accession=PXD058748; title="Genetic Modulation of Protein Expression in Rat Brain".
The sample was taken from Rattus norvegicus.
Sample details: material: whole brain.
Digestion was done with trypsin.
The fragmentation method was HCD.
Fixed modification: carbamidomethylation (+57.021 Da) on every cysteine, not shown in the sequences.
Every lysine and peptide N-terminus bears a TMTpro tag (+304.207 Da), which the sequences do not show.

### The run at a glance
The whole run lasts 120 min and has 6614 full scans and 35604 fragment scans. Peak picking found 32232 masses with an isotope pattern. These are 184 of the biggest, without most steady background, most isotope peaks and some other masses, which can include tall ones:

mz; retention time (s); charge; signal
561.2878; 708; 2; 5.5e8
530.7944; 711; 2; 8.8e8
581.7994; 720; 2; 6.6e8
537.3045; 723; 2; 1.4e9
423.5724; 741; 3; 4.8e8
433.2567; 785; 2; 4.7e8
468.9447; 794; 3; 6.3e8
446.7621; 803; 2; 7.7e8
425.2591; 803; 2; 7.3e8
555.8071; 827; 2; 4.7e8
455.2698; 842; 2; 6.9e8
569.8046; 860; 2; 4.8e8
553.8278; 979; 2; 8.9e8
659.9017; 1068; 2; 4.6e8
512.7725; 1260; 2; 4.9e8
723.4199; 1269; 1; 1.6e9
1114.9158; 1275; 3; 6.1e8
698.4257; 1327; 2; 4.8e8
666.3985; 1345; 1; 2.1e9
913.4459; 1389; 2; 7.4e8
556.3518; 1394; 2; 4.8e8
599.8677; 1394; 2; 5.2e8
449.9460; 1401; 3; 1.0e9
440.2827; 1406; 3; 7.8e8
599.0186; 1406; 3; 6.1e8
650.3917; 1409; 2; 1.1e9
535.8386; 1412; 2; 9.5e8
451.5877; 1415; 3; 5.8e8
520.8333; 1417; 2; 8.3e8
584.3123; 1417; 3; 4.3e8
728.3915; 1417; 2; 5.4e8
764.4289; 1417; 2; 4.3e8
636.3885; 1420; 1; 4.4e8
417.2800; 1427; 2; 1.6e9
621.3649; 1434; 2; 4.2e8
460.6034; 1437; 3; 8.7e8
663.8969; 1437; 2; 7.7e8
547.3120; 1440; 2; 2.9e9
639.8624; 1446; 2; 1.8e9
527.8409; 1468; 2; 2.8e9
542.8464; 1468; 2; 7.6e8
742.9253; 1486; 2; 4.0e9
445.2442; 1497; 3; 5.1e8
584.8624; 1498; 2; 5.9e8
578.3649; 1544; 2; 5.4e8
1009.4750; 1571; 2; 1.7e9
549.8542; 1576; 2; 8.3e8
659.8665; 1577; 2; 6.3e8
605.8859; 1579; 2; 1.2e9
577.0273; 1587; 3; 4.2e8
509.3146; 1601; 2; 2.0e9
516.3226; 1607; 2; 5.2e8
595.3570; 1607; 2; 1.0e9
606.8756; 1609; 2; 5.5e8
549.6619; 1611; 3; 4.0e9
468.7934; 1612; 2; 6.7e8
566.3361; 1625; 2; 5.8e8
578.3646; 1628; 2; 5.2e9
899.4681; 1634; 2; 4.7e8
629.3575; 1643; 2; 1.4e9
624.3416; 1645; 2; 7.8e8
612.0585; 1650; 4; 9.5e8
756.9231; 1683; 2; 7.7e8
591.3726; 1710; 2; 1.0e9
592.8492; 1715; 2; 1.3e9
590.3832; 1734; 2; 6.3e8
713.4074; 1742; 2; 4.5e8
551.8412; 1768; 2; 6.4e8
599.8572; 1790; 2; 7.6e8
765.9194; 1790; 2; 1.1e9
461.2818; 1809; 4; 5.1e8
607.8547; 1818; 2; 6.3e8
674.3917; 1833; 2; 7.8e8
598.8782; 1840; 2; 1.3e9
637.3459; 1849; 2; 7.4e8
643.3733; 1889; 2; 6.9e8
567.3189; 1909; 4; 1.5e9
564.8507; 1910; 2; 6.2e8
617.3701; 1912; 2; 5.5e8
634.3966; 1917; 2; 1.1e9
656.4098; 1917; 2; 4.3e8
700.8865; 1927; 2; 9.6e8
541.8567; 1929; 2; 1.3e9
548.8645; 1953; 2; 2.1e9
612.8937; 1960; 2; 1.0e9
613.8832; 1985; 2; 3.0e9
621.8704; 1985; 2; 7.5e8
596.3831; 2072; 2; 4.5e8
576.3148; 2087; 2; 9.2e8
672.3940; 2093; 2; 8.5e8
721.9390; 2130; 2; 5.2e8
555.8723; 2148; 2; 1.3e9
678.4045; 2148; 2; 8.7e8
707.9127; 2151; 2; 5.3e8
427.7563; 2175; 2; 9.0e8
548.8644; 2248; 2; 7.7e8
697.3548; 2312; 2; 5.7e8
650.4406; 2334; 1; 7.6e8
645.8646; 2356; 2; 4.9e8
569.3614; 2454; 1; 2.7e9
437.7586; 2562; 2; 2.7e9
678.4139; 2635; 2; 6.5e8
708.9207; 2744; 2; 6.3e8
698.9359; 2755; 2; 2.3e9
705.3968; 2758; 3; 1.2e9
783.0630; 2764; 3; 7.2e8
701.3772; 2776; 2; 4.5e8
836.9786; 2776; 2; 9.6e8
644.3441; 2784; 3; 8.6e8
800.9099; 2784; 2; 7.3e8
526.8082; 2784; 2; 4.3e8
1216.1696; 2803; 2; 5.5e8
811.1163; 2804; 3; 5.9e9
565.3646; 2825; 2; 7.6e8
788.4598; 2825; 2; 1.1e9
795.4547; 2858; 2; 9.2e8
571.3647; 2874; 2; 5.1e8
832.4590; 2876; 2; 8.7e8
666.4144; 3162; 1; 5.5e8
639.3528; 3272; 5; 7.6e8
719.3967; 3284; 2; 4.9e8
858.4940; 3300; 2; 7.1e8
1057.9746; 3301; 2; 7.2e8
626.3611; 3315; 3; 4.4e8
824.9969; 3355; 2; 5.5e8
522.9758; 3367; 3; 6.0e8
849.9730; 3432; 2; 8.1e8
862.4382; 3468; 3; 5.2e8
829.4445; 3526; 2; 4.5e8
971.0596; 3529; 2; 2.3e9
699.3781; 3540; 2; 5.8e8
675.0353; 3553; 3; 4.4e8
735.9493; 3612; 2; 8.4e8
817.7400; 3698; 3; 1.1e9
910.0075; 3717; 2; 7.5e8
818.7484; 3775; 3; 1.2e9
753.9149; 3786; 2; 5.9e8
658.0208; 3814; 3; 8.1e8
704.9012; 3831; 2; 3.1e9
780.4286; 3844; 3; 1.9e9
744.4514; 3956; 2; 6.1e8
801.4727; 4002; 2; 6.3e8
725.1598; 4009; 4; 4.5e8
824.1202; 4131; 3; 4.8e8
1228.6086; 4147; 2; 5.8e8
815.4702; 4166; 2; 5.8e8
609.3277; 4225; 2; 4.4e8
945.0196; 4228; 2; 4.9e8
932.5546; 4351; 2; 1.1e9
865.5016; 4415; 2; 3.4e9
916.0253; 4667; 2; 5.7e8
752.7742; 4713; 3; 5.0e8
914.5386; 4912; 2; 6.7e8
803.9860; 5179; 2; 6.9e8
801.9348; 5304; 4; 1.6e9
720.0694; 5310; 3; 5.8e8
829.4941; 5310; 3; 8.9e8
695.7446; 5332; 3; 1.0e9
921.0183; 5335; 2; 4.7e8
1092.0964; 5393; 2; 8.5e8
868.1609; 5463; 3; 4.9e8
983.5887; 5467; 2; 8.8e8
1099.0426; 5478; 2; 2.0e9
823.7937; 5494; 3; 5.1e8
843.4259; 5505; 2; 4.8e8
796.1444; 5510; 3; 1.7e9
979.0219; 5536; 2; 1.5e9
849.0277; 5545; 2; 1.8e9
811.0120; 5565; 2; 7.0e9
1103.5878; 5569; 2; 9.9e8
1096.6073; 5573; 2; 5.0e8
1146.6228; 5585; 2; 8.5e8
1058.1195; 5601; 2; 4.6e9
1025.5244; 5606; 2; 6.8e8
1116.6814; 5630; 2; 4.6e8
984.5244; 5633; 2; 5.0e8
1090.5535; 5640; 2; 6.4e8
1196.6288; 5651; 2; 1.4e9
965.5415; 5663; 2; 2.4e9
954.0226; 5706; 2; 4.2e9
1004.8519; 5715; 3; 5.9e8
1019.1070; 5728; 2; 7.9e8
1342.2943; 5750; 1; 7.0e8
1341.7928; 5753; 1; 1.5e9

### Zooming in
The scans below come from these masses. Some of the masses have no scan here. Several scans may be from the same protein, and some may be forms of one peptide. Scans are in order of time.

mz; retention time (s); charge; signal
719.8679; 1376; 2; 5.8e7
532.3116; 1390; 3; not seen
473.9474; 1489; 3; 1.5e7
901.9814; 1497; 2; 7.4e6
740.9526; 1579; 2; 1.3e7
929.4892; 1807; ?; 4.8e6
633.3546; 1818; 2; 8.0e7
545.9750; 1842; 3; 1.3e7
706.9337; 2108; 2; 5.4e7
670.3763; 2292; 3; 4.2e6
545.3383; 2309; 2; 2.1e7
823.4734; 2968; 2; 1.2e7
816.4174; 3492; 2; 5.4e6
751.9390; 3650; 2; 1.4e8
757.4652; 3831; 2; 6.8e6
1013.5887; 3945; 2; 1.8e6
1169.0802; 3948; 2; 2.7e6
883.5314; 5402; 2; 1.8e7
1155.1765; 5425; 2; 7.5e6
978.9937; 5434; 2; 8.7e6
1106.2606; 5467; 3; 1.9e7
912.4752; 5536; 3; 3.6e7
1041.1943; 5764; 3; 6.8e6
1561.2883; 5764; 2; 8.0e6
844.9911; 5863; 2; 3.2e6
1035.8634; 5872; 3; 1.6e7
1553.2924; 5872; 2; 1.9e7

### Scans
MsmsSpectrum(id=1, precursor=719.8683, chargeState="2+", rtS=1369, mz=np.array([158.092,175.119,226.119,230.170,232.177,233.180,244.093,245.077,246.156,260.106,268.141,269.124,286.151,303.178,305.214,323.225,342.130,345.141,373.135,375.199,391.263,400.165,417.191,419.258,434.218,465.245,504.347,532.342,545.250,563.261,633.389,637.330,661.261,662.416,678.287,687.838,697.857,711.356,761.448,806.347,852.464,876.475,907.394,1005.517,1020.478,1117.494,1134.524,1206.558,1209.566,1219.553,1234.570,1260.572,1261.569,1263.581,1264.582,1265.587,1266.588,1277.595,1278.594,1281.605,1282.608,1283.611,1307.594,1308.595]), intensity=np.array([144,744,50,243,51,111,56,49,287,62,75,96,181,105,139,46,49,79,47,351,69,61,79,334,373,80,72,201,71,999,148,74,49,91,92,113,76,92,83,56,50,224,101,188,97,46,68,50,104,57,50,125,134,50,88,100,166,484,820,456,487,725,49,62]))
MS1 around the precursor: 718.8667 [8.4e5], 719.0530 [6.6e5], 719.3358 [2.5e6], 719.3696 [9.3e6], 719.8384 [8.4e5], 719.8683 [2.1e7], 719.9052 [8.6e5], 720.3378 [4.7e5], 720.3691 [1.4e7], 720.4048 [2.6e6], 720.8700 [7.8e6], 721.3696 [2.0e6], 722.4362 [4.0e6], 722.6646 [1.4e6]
Peak identities: 563.261 = y4, 175.119 = y1, 434.218 = y3, 419.258 = b1, 876.475 = b5, 532.342 = b2, 1005.517 = b6, 286.151 = y2-NH3, 633.389 = b3, 158.092 = y1-NH3, 305.214 = intact tag, 303.178 = y2, 907.394 = y7, 1020.478 = y8, 678.287 = y5, 711.356 = parent-NH3 2+, 761.448 = b4, 417.191 = y3-NH3, 345.141 = int(TQD), 504.347 = a2, 545.250 = y4-H2O, 391.263 = a1, 260.106 = int(MQ), 244.093 = int(QD), 806.347 = y6, 661.261 = y5-NH3, 245.077 = int(DE), 373.135 = int(QDE)
Best match: NLTQDEMQR
Confidence: very high, 99%

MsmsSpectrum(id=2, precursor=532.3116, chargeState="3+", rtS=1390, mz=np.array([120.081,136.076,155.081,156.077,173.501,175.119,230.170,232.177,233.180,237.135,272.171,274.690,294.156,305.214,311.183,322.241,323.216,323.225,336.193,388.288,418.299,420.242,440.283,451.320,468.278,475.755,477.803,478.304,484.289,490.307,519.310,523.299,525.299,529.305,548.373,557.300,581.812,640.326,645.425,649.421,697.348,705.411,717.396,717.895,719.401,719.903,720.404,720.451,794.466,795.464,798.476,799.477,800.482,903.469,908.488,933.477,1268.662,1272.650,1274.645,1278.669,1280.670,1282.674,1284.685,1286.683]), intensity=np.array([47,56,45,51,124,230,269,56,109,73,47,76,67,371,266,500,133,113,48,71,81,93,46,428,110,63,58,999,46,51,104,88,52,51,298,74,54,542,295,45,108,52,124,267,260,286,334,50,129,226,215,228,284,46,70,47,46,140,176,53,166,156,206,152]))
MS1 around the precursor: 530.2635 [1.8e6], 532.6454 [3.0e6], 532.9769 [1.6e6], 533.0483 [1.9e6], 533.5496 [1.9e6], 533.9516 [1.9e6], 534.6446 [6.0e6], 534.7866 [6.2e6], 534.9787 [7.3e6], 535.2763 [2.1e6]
Peak identities: 478.304 = y6 2+, 640.326 = b3, 451.320 = y1, 305.214 = intact tag, 548.373 = y2, 645.425 = y3, 311.183 = int(GPR), 323.216 = y3 2+, 468.278 = b1, 697.348 = b4, 274.690 = y2 2+, 475.755 = b6 2+, 136.076 = imm Y, 525.299 = b2, 933.477 = b6-NH3, 440.283 = a1
Best match: YGDGPRPPK
Confidence: high, 95%

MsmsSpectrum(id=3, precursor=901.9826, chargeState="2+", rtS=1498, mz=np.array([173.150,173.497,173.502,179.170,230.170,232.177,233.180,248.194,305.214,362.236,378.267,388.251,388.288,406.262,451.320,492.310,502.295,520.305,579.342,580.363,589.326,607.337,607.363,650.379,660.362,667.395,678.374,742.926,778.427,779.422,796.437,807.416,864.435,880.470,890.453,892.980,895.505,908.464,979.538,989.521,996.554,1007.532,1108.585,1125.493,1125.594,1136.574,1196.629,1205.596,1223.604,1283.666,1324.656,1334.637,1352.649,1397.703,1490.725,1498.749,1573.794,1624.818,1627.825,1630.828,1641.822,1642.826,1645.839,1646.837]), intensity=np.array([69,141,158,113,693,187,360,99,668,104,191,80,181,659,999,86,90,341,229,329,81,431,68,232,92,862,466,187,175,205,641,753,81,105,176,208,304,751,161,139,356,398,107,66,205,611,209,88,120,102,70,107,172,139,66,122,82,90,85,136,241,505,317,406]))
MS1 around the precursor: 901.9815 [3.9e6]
Peak identities: 451.320 = y1, 667.395 = y3, 807.416 = b5, 908.464 = b6, 305.214 = intact tag, 406.262 = b1, 796.437 = y4, 1136.574 = b8, 678.374 = b4, 607.337 = b3, 1007.532 = b7, 996.554 = y6, 520.305 = b2, 580.363 = y2, 895.505 = y5, 650.379 = a4, 579.342 = a3, 1196.629 = y8, 892.980 = parent-H2O 2+, 1125.594 = y7, 779.422 = a5, 378.267 = a1, 890.453 = b6-H2O, 778.427 = y4-H2O, 1352.649 = b10, 979.538 = a7, 989.521 = b7-H2O, 1397.703 = y10, 1223.604 = b9, 1334.637 = b10-H2O, 1108.585 = a8, 880.470 = a6, 1283.666 = y9, 660.362 = b4-H2O, 502.295 = b2-H2O, 1205.596 = b9-H2O, 492.310 = a2, 589.326 = b3-H2O, 1324.656 = a10
Best match: TNSAETVESEK
Confidence: very high, 99%

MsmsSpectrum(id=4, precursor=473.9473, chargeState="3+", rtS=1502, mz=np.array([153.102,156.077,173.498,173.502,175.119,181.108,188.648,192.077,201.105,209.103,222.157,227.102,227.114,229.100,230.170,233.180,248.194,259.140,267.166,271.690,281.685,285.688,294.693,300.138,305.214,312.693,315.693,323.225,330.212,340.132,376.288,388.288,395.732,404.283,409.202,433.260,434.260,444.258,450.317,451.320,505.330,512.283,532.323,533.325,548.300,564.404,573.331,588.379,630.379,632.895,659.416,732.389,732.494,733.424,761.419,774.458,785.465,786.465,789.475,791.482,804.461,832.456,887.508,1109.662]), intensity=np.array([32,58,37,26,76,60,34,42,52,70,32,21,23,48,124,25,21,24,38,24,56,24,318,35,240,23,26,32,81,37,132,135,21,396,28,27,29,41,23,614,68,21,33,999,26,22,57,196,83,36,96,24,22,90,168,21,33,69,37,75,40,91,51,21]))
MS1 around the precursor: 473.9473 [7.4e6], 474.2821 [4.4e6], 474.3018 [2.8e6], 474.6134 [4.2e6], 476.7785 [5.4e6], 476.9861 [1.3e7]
Peak identities: 533.325 = b2, 451.320 = y1, 404.283 = b1, 294.693 = y2 2+, 305.214 = intact tag, 588.379 = y2, 761.419 = b4, 376.288 = a1, 659.416 = y3, 832.456 = b5, 733.424 = a4, 630.379 = b3, 330.212 = y3 2+, 209.103 = int(AH), 505.330 = a2, 181.108 = int(AH-CO), 201.105 = int(PM-CO), 887.508 = y5, 229.100 = int(PM), 444.258 = y5 2+, 804.461 = a5, 300.138 = int(PMA), 395.732 = y4 2+, 227.102 = int(EP)
Best match: VEPMAHK
Confidence: very high, 99%

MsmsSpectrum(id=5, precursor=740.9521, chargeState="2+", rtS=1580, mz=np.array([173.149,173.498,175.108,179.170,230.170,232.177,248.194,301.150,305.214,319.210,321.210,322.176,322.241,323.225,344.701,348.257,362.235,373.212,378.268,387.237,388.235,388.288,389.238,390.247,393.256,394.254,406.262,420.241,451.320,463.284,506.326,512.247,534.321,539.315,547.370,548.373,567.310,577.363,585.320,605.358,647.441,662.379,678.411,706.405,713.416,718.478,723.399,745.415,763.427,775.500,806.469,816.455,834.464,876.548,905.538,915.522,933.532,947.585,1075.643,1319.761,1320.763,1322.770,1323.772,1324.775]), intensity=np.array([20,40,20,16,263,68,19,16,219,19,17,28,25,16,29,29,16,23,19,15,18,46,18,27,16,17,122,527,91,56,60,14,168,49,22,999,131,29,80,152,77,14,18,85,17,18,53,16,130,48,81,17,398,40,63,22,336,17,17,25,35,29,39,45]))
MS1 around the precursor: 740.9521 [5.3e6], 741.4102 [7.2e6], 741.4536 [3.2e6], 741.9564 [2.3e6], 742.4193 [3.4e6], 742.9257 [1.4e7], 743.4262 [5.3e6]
Peak identities: 548.373 = y2, 834.464 = b7, 933.532 = b8, 305.214 = intact tag, 534.321 = b3, 605.358 = b4, 763.427 = b6, 406.262 = b1, 451.320 = y1, 706.405 = b5, 806.469 = a7, 647.441 = y3, 905.538 = a8, 506.326 = a3, 463.284 = b2, 775.500 = y5, 876.548 = y6, 577.363 = a4, 915.522 = b8-H2O, 378.268 = a1, 678.411 = a5, 718.478 = y4, 947.585 = y7, 1075.643 = y9, 816.455 = b7-H2O, 301.150 = int(GAAT), 745.415 = b6-H2O
Best match: TGAATGAVPK
Confidence: very high, 99%

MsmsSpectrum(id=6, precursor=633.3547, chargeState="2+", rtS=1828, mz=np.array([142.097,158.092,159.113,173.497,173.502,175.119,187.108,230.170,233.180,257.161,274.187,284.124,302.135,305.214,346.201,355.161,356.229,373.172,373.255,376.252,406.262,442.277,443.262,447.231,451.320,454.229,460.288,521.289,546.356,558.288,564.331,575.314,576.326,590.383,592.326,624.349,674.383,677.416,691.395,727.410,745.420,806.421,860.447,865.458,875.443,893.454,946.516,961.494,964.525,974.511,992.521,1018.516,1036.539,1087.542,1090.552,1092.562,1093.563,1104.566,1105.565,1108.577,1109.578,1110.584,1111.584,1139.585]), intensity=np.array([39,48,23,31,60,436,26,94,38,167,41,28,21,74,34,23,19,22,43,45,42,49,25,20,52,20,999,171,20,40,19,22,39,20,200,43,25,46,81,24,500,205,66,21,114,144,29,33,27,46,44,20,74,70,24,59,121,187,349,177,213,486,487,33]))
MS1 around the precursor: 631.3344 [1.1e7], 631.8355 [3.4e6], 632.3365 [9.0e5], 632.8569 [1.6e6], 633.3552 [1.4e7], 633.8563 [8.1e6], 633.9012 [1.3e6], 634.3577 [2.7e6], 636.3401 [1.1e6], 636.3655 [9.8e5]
Peak identities: 460.288 = y4, 745.420 = y7, 175.119 = y1, 806.421 = b5, 592.326 = b3, 521.289 = b2, 257.161 = y2-NH3, 893.454 = b6, 875.443 = b6-H2O, 691.395 = b4, 305.214 = intact tag, 860.447 = y8, 442.277 = y4-H2O, 158.092 = y1-NH3, 974.511 = b7-H2O, 992.521 = b7, 373.255 = y3, 624.349 = parent-H2O 2+, 406.262 = b1, 274.187 = y2, 558.288 = y5-NH3, 284.124 = int(VDS-H2O), 964.525 = a7, 187.108 = int(SV), 443.262 = y4-NH3, 674.383 = y6, 727.410 = y7-H2O, 159.113 = int(SV-CO), 373.172 = int(AVDS), 575.314 = y5, 865.458 = a6, 302.135 = int(VDS), 356.229 = y3-NH3, 564.331 = a3
Best match: TDAVDSVVR
Confidence: very high, 99%

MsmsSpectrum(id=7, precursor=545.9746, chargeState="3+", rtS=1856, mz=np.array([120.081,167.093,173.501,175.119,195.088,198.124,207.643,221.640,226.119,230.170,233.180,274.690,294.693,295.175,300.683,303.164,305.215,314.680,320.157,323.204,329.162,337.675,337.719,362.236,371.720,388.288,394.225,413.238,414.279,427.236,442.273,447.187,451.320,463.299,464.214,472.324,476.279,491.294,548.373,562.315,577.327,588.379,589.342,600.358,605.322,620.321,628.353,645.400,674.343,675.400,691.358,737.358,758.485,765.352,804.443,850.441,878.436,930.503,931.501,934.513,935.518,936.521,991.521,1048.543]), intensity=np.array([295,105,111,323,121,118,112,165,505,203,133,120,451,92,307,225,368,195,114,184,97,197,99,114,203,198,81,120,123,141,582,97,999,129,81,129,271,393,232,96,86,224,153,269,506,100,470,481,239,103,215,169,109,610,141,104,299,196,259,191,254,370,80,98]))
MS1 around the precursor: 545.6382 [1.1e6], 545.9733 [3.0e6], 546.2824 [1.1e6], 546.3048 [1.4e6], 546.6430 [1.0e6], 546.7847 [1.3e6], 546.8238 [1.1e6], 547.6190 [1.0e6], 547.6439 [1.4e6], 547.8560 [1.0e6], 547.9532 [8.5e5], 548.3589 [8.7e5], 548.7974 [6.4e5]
Peak identities: 451.320 = y1, 765.352 = b4, 605.322 = b3, 645.400 = y3, 294.693 = y2 2+, 305.215 = intact tag, 878.436 = b5, 476.279 = b2, 588.379 = y2, 323.204 = y3 2+, 737.358 = a4, 362.236 = b1, 758.485 = y4, 850.441 = a5, 1048.543 = b7, 577.327 = a3, 991.521 = b6
Best match: GNECLLGHK
Confidence: very high, 99%

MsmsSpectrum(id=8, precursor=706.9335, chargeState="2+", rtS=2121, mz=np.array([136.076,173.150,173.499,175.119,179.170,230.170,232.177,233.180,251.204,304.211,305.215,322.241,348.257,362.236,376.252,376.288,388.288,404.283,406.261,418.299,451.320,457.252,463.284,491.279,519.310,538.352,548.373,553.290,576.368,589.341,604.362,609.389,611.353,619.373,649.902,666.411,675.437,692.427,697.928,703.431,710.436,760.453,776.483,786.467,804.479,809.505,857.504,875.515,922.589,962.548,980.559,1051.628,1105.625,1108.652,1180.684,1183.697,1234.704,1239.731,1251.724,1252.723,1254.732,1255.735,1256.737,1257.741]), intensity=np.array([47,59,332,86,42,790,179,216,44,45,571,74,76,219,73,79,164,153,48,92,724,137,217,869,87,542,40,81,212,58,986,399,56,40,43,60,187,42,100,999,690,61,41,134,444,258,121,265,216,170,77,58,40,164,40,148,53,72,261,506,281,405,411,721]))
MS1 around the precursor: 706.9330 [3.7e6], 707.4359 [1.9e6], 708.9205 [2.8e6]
Peak identities: 703.431 = b4, 604.362 = b3, 491.279 = b2, 451.320 = y1, 710.436 = y4, 305.215 = intact tag, 538.352 = y2, 804.479 = b5, 609.389 = y3, 875.515 = b6, 809.505 = y5, 362.236 = b1, 463.284 = a2, 922.589 = y6, 576.368 = a3, 675.437 = a4, 962.548 = b7, 786.467 = b5-H2O, 857.504 = b6-H2O, 697.928 = parent-H2O 2+, 1051.628 = y7, 692.427 = y4-H2O, 776.483 = a5
Best match: GELVTASK
Confidence: very high, 99%

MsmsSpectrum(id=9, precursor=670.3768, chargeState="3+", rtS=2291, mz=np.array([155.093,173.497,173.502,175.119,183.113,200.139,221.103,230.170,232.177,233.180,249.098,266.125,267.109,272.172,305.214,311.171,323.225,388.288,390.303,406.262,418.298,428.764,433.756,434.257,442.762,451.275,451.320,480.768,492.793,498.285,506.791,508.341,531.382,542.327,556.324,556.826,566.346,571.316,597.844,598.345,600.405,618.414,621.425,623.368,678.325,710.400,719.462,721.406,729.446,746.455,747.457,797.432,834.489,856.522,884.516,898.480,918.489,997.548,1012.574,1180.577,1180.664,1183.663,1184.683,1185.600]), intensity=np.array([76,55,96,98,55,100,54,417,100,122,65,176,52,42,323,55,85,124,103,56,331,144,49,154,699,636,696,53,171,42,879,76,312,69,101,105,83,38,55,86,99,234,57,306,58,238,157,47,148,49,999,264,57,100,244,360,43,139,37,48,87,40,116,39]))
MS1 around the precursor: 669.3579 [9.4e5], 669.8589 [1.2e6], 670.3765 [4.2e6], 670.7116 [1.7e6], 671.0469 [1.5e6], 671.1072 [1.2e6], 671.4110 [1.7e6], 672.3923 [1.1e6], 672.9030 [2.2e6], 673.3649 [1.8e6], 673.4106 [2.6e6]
Peak identities: 747.457 = b4, 506.791 = b6 2+, 442.762 = b5 2+, 451.320 = y1, 898.480 = y6, 418.298 = b1, 305.214 = intact tag, 531.382 = b2, 623.368 = y3, 797.432 = y5, 884.516 = b5, 710.400 = y4, 618.414 = b3, 266.125 = int(HQ), 719.462 = a4, 729.446 = b4-H2O, 997.548 = y7, 556.826 = b7 2+ 13C, 390.303 = a1, 556.324 = b7 2+, 856.522 = a5, 600.405 = b3-H2O, 566.346 = y2, 249.098 = int(EH-H2O), 597.844 = b8-H2O 2+, 267.109 = int(EH), 433.756 = b5-H2O 2+, 1012.574 = b6
Best match: LLSEHQVTSSGDK
Confidence: very high, 99%

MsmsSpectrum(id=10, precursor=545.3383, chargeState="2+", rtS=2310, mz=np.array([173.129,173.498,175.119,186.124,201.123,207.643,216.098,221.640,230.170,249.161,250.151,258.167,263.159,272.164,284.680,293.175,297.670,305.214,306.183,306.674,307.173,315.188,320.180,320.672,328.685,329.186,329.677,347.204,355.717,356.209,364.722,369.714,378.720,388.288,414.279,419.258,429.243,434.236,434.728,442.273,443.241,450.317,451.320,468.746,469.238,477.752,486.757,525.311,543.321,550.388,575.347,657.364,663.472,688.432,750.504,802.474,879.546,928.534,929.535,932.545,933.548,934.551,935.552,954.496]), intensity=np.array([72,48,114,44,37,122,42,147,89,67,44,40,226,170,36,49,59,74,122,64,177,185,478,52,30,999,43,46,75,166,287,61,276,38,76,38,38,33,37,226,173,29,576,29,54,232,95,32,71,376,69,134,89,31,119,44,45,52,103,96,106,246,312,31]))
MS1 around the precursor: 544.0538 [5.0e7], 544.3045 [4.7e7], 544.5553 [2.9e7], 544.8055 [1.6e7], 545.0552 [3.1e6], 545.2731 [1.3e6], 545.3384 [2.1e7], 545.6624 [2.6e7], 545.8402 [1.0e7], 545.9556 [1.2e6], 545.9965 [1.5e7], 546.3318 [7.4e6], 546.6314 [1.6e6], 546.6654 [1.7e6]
Peak identities: 175.119 = y1, 305.214 = intact tag, 575.347 = b3, 802.474 = b5, 258.167 = y4 2+, 419.258 = b1, 688.432 = b4
Best match: NVGLNLR
Confidence: high, 90%

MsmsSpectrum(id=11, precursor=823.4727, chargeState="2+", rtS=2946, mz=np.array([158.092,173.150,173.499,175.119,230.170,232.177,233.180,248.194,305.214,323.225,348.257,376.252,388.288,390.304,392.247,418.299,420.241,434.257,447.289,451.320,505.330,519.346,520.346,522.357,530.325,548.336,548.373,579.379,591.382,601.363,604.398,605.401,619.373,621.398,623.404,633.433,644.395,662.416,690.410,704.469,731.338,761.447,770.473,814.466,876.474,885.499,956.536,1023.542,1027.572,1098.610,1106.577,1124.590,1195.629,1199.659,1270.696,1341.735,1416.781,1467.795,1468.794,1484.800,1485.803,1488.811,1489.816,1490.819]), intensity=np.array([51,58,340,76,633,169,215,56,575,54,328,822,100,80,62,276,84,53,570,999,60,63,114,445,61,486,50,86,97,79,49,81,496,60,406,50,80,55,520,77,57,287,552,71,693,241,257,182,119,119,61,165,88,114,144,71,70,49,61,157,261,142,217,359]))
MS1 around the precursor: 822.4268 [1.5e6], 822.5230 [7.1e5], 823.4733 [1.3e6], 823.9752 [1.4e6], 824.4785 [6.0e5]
Peak identities: 451.320 = y1, 376.252 = b1, 876.474 = b7, 305.214 = intact tag, 447.289 = b2, 770.473 = y4, 690.410 = b5, 619.373 = b4, 548.336 = b3, 522.357 = y2, 623.404 = y3, 348.257 = a1, 761.447 = b6, 956.536 = y6, 885.499 = y5, 1023.542 = b8, 1124.590 = b9, 1270.696 = y10, 1027.572 = y7, 1098.610 = y8, 520.346 = a3, 1199.659 = y9, 591.382 = a4, 1195.629 = b10, 601.363 = b4-H2O, 814.466 = parent-H2O 2+, 1106.577 = b9-H2O, 530.325 = b3-H2O, 505.330 = y2-NH3, 662.416 = a5
Best match: AATAAADFTAK
Confidence: very high, 99%

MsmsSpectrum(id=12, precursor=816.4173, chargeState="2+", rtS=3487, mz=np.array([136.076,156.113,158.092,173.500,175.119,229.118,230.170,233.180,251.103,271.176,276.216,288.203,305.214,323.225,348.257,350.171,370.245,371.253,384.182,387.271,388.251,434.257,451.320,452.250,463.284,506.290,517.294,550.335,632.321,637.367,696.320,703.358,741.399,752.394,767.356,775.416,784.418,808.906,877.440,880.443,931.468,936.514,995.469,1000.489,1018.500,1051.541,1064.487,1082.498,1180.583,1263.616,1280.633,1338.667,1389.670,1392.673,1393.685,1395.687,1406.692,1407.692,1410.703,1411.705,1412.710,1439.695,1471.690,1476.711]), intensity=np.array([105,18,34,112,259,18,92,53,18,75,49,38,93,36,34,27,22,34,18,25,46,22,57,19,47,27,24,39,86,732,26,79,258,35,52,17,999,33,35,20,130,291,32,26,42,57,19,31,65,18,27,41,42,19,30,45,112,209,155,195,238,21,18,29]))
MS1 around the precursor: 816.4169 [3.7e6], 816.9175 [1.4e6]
Peak identities: 784.418 = parent-CH4SO 2+, 637.367 = y5, 936.514 = y8, 175.119 = y1, 931.468 = b6-CH4SO, 136.076 = imm Y, 305.214 = intact tag, 632.321 = b3-CH4SO, 703.358 = b4-CH4SO, 271.176 = y2-NH3, 1180.583 = y10, 1051.541 = y9, 767.356 = b4, 1018.500 = b7-CH4SO, 550.335 = y4, 288.203 = y2, 752.394 = y6, 158.092 = y1-NH3, 995.469 = b6, 1082.498 = b7, 1280.633 = b9-CH4SO, 350.171 = int(SYV), 696.320 = b3, 387.271 = y3, 517.294 = b2-CH4SO, 370.245 = y3-NH3, 1439.695 = b10-H2O, 880.443 = b5, 452.250 = b1, 1064.487 = b7-H2O
Best match: M(ox)EDALDSYVIR
Confidence: very high, 99%

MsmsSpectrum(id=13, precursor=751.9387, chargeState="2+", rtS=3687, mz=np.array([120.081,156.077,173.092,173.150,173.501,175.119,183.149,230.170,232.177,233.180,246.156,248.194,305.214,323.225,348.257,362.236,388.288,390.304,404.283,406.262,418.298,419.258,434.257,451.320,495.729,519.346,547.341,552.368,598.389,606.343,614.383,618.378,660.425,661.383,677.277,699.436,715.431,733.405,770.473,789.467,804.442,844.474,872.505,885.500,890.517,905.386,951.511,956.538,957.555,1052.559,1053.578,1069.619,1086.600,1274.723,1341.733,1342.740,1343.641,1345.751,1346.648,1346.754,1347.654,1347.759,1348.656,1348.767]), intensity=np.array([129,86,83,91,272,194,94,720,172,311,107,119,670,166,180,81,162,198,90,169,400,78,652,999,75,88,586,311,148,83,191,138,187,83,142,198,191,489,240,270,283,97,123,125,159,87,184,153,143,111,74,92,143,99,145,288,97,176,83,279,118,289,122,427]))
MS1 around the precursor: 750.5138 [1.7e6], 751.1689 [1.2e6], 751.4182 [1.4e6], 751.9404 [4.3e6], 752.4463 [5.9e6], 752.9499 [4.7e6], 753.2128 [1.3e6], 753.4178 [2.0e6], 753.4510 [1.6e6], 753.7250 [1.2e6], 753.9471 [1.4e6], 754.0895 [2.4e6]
Peak identities: 451.320 = y1, 305.214 = intact tag, 434.257 = b1, 547.341 = b2, 733.405 = b4, 552.368 = y2, 804.442 = b5, 770.473 = y4, 699.436 = y3, 951.511 = b6, 406.262 = a1, 956.538 = y6, 618.378 = b3, 120.081 = imm F, 885.500 = y5, 1052.559 = b7, 1069.619 = y7, 519.346 = a2
Best match: EIADAFTK
Confidence: very high, 99%

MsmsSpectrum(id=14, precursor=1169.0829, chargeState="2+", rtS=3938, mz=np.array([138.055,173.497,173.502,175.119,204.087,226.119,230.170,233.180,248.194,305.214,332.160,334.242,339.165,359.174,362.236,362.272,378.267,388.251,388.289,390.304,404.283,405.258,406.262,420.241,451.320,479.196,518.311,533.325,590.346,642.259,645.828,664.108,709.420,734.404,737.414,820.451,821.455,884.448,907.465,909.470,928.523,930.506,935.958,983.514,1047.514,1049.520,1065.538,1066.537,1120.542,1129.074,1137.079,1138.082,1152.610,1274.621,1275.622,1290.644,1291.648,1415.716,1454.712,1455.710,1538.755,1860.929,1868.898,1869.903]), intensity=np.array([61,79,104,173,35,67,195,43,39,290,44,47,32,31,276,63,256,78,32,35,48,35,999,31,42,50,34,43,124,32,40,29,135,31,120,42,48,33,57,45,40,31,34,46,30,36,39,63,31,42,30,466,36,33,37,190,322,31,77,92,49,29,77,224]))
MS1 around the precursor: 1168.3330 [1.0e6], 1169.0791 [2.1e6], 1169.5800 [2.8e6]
Peak identities: 406.262 = b1, 305.214 = intact tag, 378.267 = a1, 1290.644 = y12, 175.119 = y1, 709.420 = a4, 590.346 = b3, 737.414 = b4, 907.465 = y8, 479.196 = int(PSFM(ox)), 983.514 = b6-CH4SO, 332.160 = int(PSF), 820.451 = b5-CH4SO, 645.828 = y12 2+, 1065.538 = y10, 518.311 = y4, 884.448 = b5, 642.259 = int(PSFM(ox)Y), 359.174 = int(QMV), 1047.514 = b6, 1137.079 = parent-CH4SO 2+
Best match: TPSFM(ox)YPQGTSSSQMVLR
Confidence: very high, 99%

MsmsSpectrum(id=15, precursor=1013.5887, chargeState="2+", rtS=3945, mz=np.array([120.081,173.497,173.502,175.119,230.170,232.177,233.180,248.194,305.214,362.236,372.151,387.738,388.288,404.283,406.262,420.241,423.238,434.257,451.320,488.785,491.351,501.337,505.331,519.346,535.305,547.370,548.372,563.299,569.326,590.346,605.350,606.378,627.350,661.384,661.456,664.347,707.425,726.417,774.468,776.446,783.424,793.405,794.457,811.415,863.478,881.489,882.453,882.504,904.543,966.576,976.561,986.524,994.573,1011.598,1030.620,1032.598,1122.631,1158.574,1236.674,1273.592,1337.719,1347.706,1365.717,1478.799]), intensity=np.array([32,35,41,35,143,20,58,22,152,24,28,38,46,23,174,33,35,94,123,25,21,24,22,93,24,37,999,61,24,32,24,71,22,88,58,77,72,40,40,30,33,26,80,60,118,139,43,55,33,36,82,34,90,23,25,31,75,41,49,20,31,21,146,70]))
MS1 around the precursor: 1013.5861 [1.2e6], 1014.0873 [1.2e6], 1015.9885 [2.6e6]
Peak identities: 548.372 = y2, 406.262 = b1, 305.214 = intact tag, 1365.717 = b10, 881.489 = b6, 451.320 = y1, 863.478 = b6-H2O, 519.346 = b2, 994.573 = b7, 976.561 = b7-H2O, 794.457 = b5, 1122.631 = b8, 707.425 = b4, 606.378 = b3, 1478.799 = b11, 661.456 = y3, 1236.674 = b9, 966.576 = a7, 904.543 = y5, 1337.719 = a10, 1032.598 = y6, 776.446 = b5-H2O, 372.151 = int(QNE), 501.337 = b2-H2O, 1347.706 = b10-H2O, 491.351 = a2
Best match: TLSTSSIQNEIPK
Confidence: very high, 99%

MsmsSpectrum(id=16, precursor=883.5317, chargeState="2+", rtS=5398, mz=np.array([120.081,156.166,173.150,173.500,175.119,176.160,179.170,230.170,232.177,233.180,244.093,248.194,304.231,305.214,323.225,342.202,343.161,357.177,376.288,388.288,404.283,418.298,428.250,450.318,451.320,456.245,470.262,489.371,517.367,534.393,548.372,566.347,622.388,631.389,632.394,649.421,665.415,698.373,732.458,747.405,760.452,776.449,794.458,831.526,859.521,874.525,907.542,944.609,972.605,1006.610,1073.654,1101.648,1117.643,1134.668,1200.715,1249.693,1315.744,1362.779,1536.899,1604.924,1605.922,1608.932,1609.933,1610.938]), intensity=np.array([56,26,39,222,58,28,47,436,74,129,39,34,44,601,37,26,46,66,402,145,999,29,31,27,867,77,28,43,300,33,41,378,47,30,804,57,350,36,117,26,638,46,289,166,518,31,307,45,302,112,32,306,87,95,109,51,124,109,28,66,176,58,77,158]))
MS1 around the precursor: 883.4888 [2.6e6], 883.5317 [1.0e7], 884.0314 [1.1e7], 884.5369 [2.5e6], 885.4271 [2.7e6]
Peak identities: 404.283 = b1, 451.320 = y1, 632.394 = b3, 760.452 = b4, 305.214 = intact tag, 859.521 = b5, 376.288 = a1, 566.347 = y2, 665.415 = y3, 907.542 = y5, 1101.648 = b7, 972.605 = b6, 517.367 = b2, 794.458 = y4, 831.526 = a5, 1315.744 = b9, 732.458 = a4, 1006.610 = y6, 1362.779 = y9, 1200.715 = b8, 1134.668 = y7, 1117.643 = y7-NH3, 456.245 = int(LDQV), 357.177 = int(LDQ), 1249.693 = y8, 776.449 = y4-H2O, 343.161 = int(DQV), 944.609 = a6, 489.371 = a2, 244.093 = int(DQ), 1073.654 = a7, 874.525 = parent-H2O 2+, 470.262 = int(QVLE), 342.202 = int(VLE)
Best match: VLDQVLEVDK
Confidence: very high, 99%

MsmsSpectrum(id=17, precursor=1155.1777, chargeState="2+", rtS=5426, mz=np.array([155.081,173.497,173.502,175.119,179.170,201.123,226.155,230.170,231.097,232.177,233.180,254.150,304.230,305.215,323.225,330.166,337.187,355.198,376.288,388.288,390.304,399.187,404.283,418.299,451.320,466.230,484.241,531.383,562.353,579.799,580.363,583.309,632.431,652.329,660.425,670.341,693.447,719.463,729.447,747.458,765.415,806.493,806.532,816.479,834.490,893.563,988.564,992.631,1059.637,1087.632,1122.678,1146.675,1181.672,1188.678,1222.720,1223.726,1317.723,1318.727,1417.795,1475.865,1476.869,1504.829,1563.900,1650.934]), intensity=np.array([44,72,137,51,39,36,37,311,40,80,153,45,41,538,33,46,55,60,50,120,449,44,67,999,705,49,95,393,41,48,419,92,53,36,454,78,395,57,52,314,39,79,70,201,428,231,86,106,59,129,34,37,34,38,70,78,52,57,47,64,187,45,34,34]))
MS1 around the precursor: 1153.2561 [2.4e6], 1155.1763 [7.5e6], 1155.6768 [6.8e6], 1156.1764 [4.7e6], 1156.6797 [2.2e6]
Peak identities: 418.299 = b1, 451.320 = y1, 305.215 = intact tag, 660.425 = b3, 390.304 = a1, 834.490 = b5, 580.363 = y2, 693.447 = y3, 531.383 = b2, 747.458 = b4, 893.563 = y5, 816.479 = b5-H2O, 1087.632 = b8, 992.631 = y6, 484.241 = int(PGVTE), 583.309 = int(PGVTEV), 988.564 = b7, 806.493 = a5, 1223.726 = y8 13C, 806.532 = y4, 1222.720 = y8, 1475.865 = y11, 355.198 = int(PGVT), 1059.637 = a8, 1318.727 = b10 13C, 719.463 = a4, 632.431 = a3, 729.447 = b4-H2O, 1317.723 = b10, 330.166 = int(LES), 254.150 = int(PGV), 155.081 = int(PG), 562.353 = y2-H2O, 231.097 = int(TE), 1188.678 = b9, 201.123 = int(VT)
Best match: ILESSPGVTEVSIIEK
Confidence: very high, 99%

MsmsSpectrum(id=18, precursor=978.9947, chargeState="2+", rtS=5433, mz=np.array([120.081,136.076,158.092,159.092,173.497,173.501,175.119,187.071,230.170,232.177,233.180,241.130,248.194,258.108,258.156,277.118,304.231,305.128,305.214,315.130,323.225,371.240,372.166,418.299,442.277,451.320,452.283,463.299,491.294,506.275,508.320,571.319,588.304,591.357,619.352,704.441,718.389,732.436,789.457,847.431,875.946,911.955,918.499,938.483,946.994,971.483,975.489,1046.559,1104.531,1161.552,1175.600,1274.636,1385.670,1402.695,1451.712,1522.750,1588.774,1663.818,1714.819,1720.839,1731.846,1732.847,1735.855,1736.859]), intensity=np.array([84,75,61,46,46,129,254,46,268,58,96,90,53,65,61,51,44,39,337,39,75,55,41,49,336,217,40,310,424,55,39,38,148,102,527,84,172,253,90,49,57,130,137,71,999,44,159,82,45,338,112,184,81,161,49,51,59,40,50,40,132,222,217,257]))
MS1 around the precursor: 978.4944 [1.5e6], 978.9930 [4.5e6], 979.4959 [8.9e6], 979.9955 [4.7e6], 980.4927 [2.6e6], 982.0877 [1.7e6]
Peak identities: 946.994 = parent-CH4SO 2+, 619.352 = b2, 491.294 = b1, 1161.552 = y10-CH4SO, 305.214 = intact tag, 442.277 = y4-CH4SO, 463.299 = a1, 175.119 = y1, 732.436 = b3, 1274.636 = y11-CH4SO, 718.389 = y6-CH4SO, 1402.695 = y12-CH4SO, 975.489 = y8-CH4SO, 918.499 = b5, 1175.600 = b7, 591.357 = a2, 789.457 = b4, 120.081 = imm F, 704.441 = a3, 1046.559 = b6, 258.156 = y2-CH4SO, 158.092 = y1-NH3, 506.275 = y4, 371.240 = y3-CH4SO, 1522.750 = b10, 847.431 = y7-CH4SO, 1451.712 = b9, 159.092 = imm W, 1104.531 = y9-CH4SO, 305.128 = y2-NH3, 315.130 = int(GEQ), 571.319 = y5-CH4SO
Best match: WQIGEQEFEALM(ox)R
Confidence: very high, 99%

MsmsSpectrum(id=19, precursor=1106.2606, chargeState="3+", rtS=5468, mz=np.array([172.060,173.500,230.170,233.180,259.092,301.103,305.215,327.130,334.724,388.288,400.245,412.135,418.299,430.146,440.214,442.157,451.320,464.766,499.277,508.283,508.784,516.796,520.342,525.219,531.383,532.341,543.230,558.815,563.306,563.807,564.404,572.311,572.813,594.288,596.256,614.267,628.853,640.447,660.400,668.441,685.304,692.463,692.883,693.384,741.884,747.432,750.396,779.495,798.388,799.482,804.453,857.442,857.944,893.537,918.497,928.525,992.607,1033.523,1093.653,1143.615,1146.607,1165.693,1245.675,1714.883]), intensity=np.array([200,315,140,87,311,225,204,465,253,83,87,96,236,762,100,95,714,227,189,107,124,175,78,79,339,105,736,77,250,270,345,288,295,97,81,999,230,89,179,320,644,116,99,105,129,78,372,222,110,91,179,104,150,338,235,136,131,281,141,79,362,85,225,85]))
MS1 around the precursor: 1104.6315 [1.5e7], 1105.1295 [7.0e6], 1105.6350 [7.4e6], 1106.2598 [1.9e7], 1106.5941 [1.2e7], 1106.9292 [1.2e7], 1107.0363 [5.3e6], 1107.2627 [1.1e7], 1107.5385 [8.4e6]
Peak identities: 451.320 = y1, 327.130 = int(DPGG), 750.396 = b10 2+, 564.404 = y2, 531.383 = b2, 893.537 = y5, 668.441 = b3, 572.813 = b7 2+ 13C, 572.311 = b7 2+, 563.807 = b7-H2O 2+ 13C, 334.724 = b3 2+, 563.306 = b7-H2O 2+, 418.299 = b1, 628.853 = b8 2+, 464.766 = b5 2+, 779.495 = y4, 305.215 = intact tag, 499.277 = b6-H2O 2+, 857.944 = b12 2+ 13C, 1093.653 = y7, 928.525 = b5, 992.607 = y6, 741.884 = b10-NH3 2+, 508.784 = b6 2+ 13C, 692.463 = y3, 508.283 = b6 2+, 693.384 = b9 2+ 13C, 857.442 = b12 2+, 440.214 = int(PGGDL), 692.883 = b9 2+, 799.482 = b4, 640.447 = a3, 400.245 = b4 2+, 1143.615 = b7
Best match: LLHMESQLQDVDPGGDLATVNSQLK
Confidence: very high, 99%

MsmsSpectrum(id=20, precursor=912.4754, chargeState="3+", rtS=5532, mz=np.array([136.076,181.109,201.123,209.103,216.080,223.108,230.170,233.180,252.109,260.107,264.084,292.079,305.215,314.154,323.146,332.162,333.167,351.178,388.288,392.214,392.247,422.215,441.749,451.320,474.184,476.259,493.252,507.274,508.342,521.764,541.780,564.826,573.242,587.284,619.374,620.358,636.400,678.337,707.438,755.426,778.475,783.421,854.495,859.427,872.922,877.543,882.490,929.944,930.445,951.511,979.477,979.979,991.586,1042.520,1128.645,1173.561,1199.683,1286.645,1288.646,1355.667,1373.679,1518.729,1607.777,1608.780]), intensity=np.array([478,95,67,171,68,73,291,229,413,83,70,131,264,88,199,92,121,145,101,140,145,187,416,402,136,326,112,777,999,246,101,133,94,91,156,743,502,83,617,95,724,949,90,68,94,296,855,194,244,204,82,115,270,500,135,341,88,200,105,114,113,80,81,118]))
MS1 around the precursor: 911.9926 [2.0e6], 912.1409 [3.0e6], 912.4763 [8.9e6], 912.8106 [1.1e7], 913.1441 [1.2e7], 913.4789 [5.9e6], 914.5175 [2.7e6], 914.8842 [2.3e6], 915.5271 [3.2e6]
Peak identities: 508.342 = y2, 783.421 = b4, 882.490 = b5, 507.274 = b2, 620.358 = b3, 778.475 = y5, 707.438 = y4, 636.400 = y3, 1042.520 = b6, 136.076 = imm Y, 252.109 = int(HN), 451.320 = y1, 1173.561 = b7, 877.543 = y6, 991.586 = y7, 305.215 = intact tag, 930.445 = b13 2+ 13C, 1286.645 = b8, 323.146 = int(AHN), 929.944 = b13 2+, 422.215 = int(AHNV), 209.103 = int(AH), 619.374 = y3-NH3, 351.178 = int(HNV), 392.247 = b1, 1128.645 = y8, 564.826 = y8 2+, 292.079 = int(CM), 1608.780 = b11 13C, 979.979 = b14 2+ 13C, 1355.667 = b9-H2O, 1373.679 = b9, 755.426 = a4, 181.109 = int(AH-CO), 872.922 = b12 2+, 332.162 = int(MIS), 854.495 = a5, 1199.683 = y9, 314.154 = int(MIS-H2O), 260.107 = int(VC), 979.477 = b14 2+, 1607.777 = b11, 1518.729 = b10-H2O, 264.084 = int(CM-CO), 201.123 = int(IS)
Best match: SDIYVCMISYAHNVAAQGK
Confidence: very high, 99%

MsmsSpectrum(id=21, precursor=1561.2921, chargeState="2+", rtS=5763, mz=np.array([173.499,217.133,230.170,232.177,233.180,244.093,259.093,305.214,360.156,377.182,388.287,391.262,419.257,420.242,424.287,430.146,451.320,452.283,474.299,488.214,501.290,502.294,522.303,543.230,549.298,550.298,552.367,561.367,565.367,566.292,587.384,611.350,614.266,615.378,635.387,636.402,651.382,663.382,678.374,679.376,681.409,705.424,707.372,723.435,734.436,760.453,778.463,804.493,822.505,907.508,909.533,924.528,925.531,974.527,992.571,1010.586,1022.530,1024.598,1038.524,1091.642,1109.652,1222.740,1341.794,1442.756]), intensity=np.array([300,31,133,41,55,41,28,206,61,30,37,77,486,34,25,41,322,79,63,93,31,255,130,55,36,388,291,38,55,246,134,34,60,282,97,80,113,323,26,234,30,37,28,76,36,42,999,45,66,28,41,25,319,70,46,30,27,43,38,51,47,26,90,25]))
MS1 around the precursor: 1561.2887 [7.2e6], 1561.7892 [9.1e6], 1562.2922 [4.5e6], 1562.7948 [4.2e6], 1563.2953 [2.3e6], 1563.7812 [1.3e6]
Peak identities: 778.463 = y4, 419.257 = b1, 550.298 = b2, 663.382 = b3, 451.320 = y1, 925.531 = y5, 552.367 = y2, 305.214 = intact tag, 522.303 = a2, 635.387 = a3, 488.214 = int(PFDQ), 391.262 = a1, 360.156 = int(PFD), 1024.598 = y6, 760.453 = y4-H2O, 244.093 = int(DQ), 681.409 = y3, 907.508 = b5, 1022.530 = b6
Best match: NMIPFDQM(ox)TIDDLNEVFPETK
Confidence: high, 95%

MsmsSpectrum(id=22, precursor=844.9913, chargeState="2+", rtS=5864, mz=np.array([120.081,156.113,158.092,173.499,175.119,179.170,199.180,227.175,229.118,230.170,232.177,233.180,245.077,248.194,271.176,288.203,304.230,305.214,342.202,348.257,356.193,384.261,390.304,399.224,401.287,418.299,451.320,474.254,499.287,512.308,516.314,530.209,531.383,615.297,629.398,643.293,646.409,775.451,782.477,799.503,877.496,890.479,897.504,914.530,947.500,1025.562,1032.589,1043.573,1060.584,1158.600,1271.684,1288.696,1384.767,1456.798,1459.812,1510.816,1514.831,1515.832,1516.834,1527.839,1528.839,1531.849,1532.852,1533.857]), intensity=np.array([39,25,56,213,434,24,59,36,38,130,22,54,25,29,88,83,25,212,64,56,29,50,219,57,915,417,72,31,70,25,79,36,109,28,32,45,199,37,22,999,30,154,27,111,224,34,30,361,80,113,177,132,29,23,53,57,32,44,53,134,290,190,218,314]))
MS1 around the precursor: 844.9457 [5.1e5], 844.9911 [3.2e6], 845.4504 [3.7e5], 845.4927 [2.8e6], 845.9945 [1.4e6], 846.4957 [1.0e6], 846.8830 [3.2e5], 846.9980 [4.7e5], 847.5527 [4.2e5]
Peak identities: 799.503 = y7, 401.287 = y3, 175.119 = y1, 418.299 = b1, 1043.573 = y9, 947.500 = b6, 390.304 = a1, 305.214 = intact tag, 646.409 = b3, 1271.684 = y11, 890.479 = b5, 1288.696 = b9, 1158.600 = y10, 914.530 = y8, 531.383 = b2, 271.176 = y2-NH3, 288.203 = y2, 1060.584 = b7, 516.314 = y4, 499.287 = y4-NH3, 342.202 = int(LLD), 199.180 = int(LL-CO), 399.224 = int(DGLL), 158.092 = y1-NH3, 384.261 = y3-NH3, 229.118 = int(LD), 775.451 = b4, 227.175 = int(LL), 1025.562 = y9-H2O, 629.398 = y5, 1032.589 = a7, 897.504 = y8-NH3, 245.077 = int(DE), 782.477 = y7-NH3
Best match: ILDEDGLLDLIR
Confidence: very high, 99%

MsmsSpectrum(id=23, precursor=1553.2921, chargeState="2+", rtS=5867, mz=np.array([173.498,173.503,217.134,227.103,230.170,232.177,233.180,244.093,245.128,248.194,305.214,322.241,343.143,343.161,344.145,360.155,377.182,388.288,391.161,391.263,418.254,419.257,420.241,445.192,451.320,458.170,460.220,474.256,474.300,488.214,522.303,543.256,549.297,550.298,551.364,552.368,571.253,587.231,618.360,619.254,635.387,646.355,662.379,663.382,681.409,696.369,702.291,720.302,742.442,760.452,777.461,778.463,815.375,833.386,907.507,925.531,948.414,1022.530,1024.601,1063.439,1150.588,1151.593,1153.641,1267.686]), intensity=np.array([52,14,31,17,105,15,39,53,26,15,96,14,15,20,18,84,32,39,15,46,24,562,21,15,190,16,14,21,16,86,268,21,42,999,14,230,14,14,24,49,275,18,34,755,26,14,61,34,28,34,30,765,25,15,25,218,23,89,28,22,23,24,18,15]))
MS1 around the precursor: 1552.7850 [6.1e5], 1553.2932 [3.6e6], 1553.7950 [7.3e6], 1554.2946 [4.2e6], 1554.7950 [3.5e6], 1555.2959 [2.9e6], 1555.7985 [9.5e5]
Compared with scan 21, this peptide measures about 16.00 Da lighter. The peaks in common include that scan's b5, b6, y1, y2, y3, y4, y5 and y6.
Peak identities: 550.298 = b2, 778.463 = y4, 663.382 = b3, 419.257 = b1, 635.387 = a3, 522.303 = a2, 552.368 = y2, 925.531 = y5, 451.320 = y1, 305.214 = intact tag, 1022.530 = b6, 488.214 = int(PFDQ), 360.155 = int(PFD), 244.093 = int(DQ), 619.254 = int(PFDQM), 391.263 = a1, 720.302 = int(PFDQMT), 760.452 = y4-H2O, 217.134 = int(PF-CO), 1024.601 = y6, 681.409 = y3, 245.128 = int(PF), 907.507 = b5, 1151.593 = b7 13C, 1150.588 = b7, 343.161 = int(DLN), 1153.641 = y7, 344.145 = int(IDD), 646.355 = b3-NH3, 227.103 = int(PE), 1267.686 = y8, 445.192 = int(TIDD), 391.161 = int(FDQ)
Best match: NMIPFDQMTIDDLNEVFPETK
Confidence: very high, 99%

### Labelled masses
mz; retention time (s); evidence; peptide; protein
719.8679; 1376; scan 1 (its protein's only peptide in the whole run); NLTQDEMQR; Eif3a (rests on one peptide)
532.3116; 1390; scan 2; YGDGPRPPK; Dhx9
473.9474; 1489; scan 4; VEPMAHK; Epb41l2
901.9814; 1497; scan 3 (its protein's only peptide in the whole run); TNSAETVESEK; Mindy1 (rests on one peptide)
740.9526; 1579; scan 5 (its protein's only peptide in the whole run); TGAATGAVPK; Armcx2 (rests on one peptide)
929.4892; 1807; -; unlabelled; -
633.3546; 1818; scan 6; TDAVDSVVR; Snd1
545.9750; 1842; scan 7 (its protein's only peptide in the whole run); GNECLLGHK; Sorl1 (rests on one peptide)
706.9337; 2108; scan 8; GELVTASK; Add1
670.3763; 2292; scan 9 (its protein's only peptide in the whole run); LLSEHQVTSSGDK; Abl2 (rests on one peptide)
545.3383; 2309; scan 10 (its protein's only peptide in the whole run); NVGLNLR; Ptk2b (rests on one peptide)
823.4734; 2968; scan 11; AATAAADFTAK; Strap
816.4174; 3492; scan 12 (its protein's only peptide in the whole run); M(ox)EDALDSYVIR; Pcca (rests on one peptide)
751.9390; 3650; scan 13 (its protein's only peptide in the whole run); EIADAFTK; Aldh9a1 (rests on one peptide)
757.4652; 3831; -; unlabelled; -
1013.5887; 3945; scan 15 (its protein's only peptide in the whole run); TLSTSSIQNEIPK; Fam76a (rests on one peptide)
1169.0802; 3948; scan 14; TPSFM(ox)YPQGTSSSQMVLR; Nfasc
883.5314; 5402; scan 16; VLDQVLEVDK; Sptbn4
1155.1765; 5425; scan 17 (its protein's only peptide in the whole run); ILESSPGVTEVSIIEK; Tpgs2 (rests on one peptide)
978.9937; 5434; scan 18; WQIGEQEFEALM(ox)R; Add1
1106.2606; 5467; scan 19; LLHMESQLQDVDPGGDLATVNSQLK; Sptbn4
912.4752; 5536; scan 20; SDIYVCMISYAHNVAAQGK; Gdi1
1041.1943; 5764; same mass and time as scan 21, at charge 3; NMIPFDQM(ox)TIDDLNEVFPETK; Atp5pd
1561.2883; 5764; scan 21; NMIPFDQM(ox)TIDDLNEVFPETK; Atp5pd
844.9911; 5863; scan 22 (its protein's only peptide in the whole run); ILDEDGLLDLIR; Rfc1 (rests on one peptide)
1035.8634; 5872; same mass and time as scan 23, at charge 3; NMIPFDQMTIDDLNEVFPETK; Atp5pd
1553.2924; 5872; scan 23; NMIPFDQMTIDDLNEVFPETK; Atp5pd

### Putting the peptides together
- Scans 8 and 18: 2 peptides of Adducin 1 (Add1, A0A8I6ALT1). These scans cover residues 370-382 and 598-605 of its 797 residues.
- Scans 16 and 19: 2 peptides of Spectrin, beta, non-erythrocytic 4 (Sptbn4, A0A0G2K677). These scans cover residues 349-358 and 1470-1494 of its 2609 residues.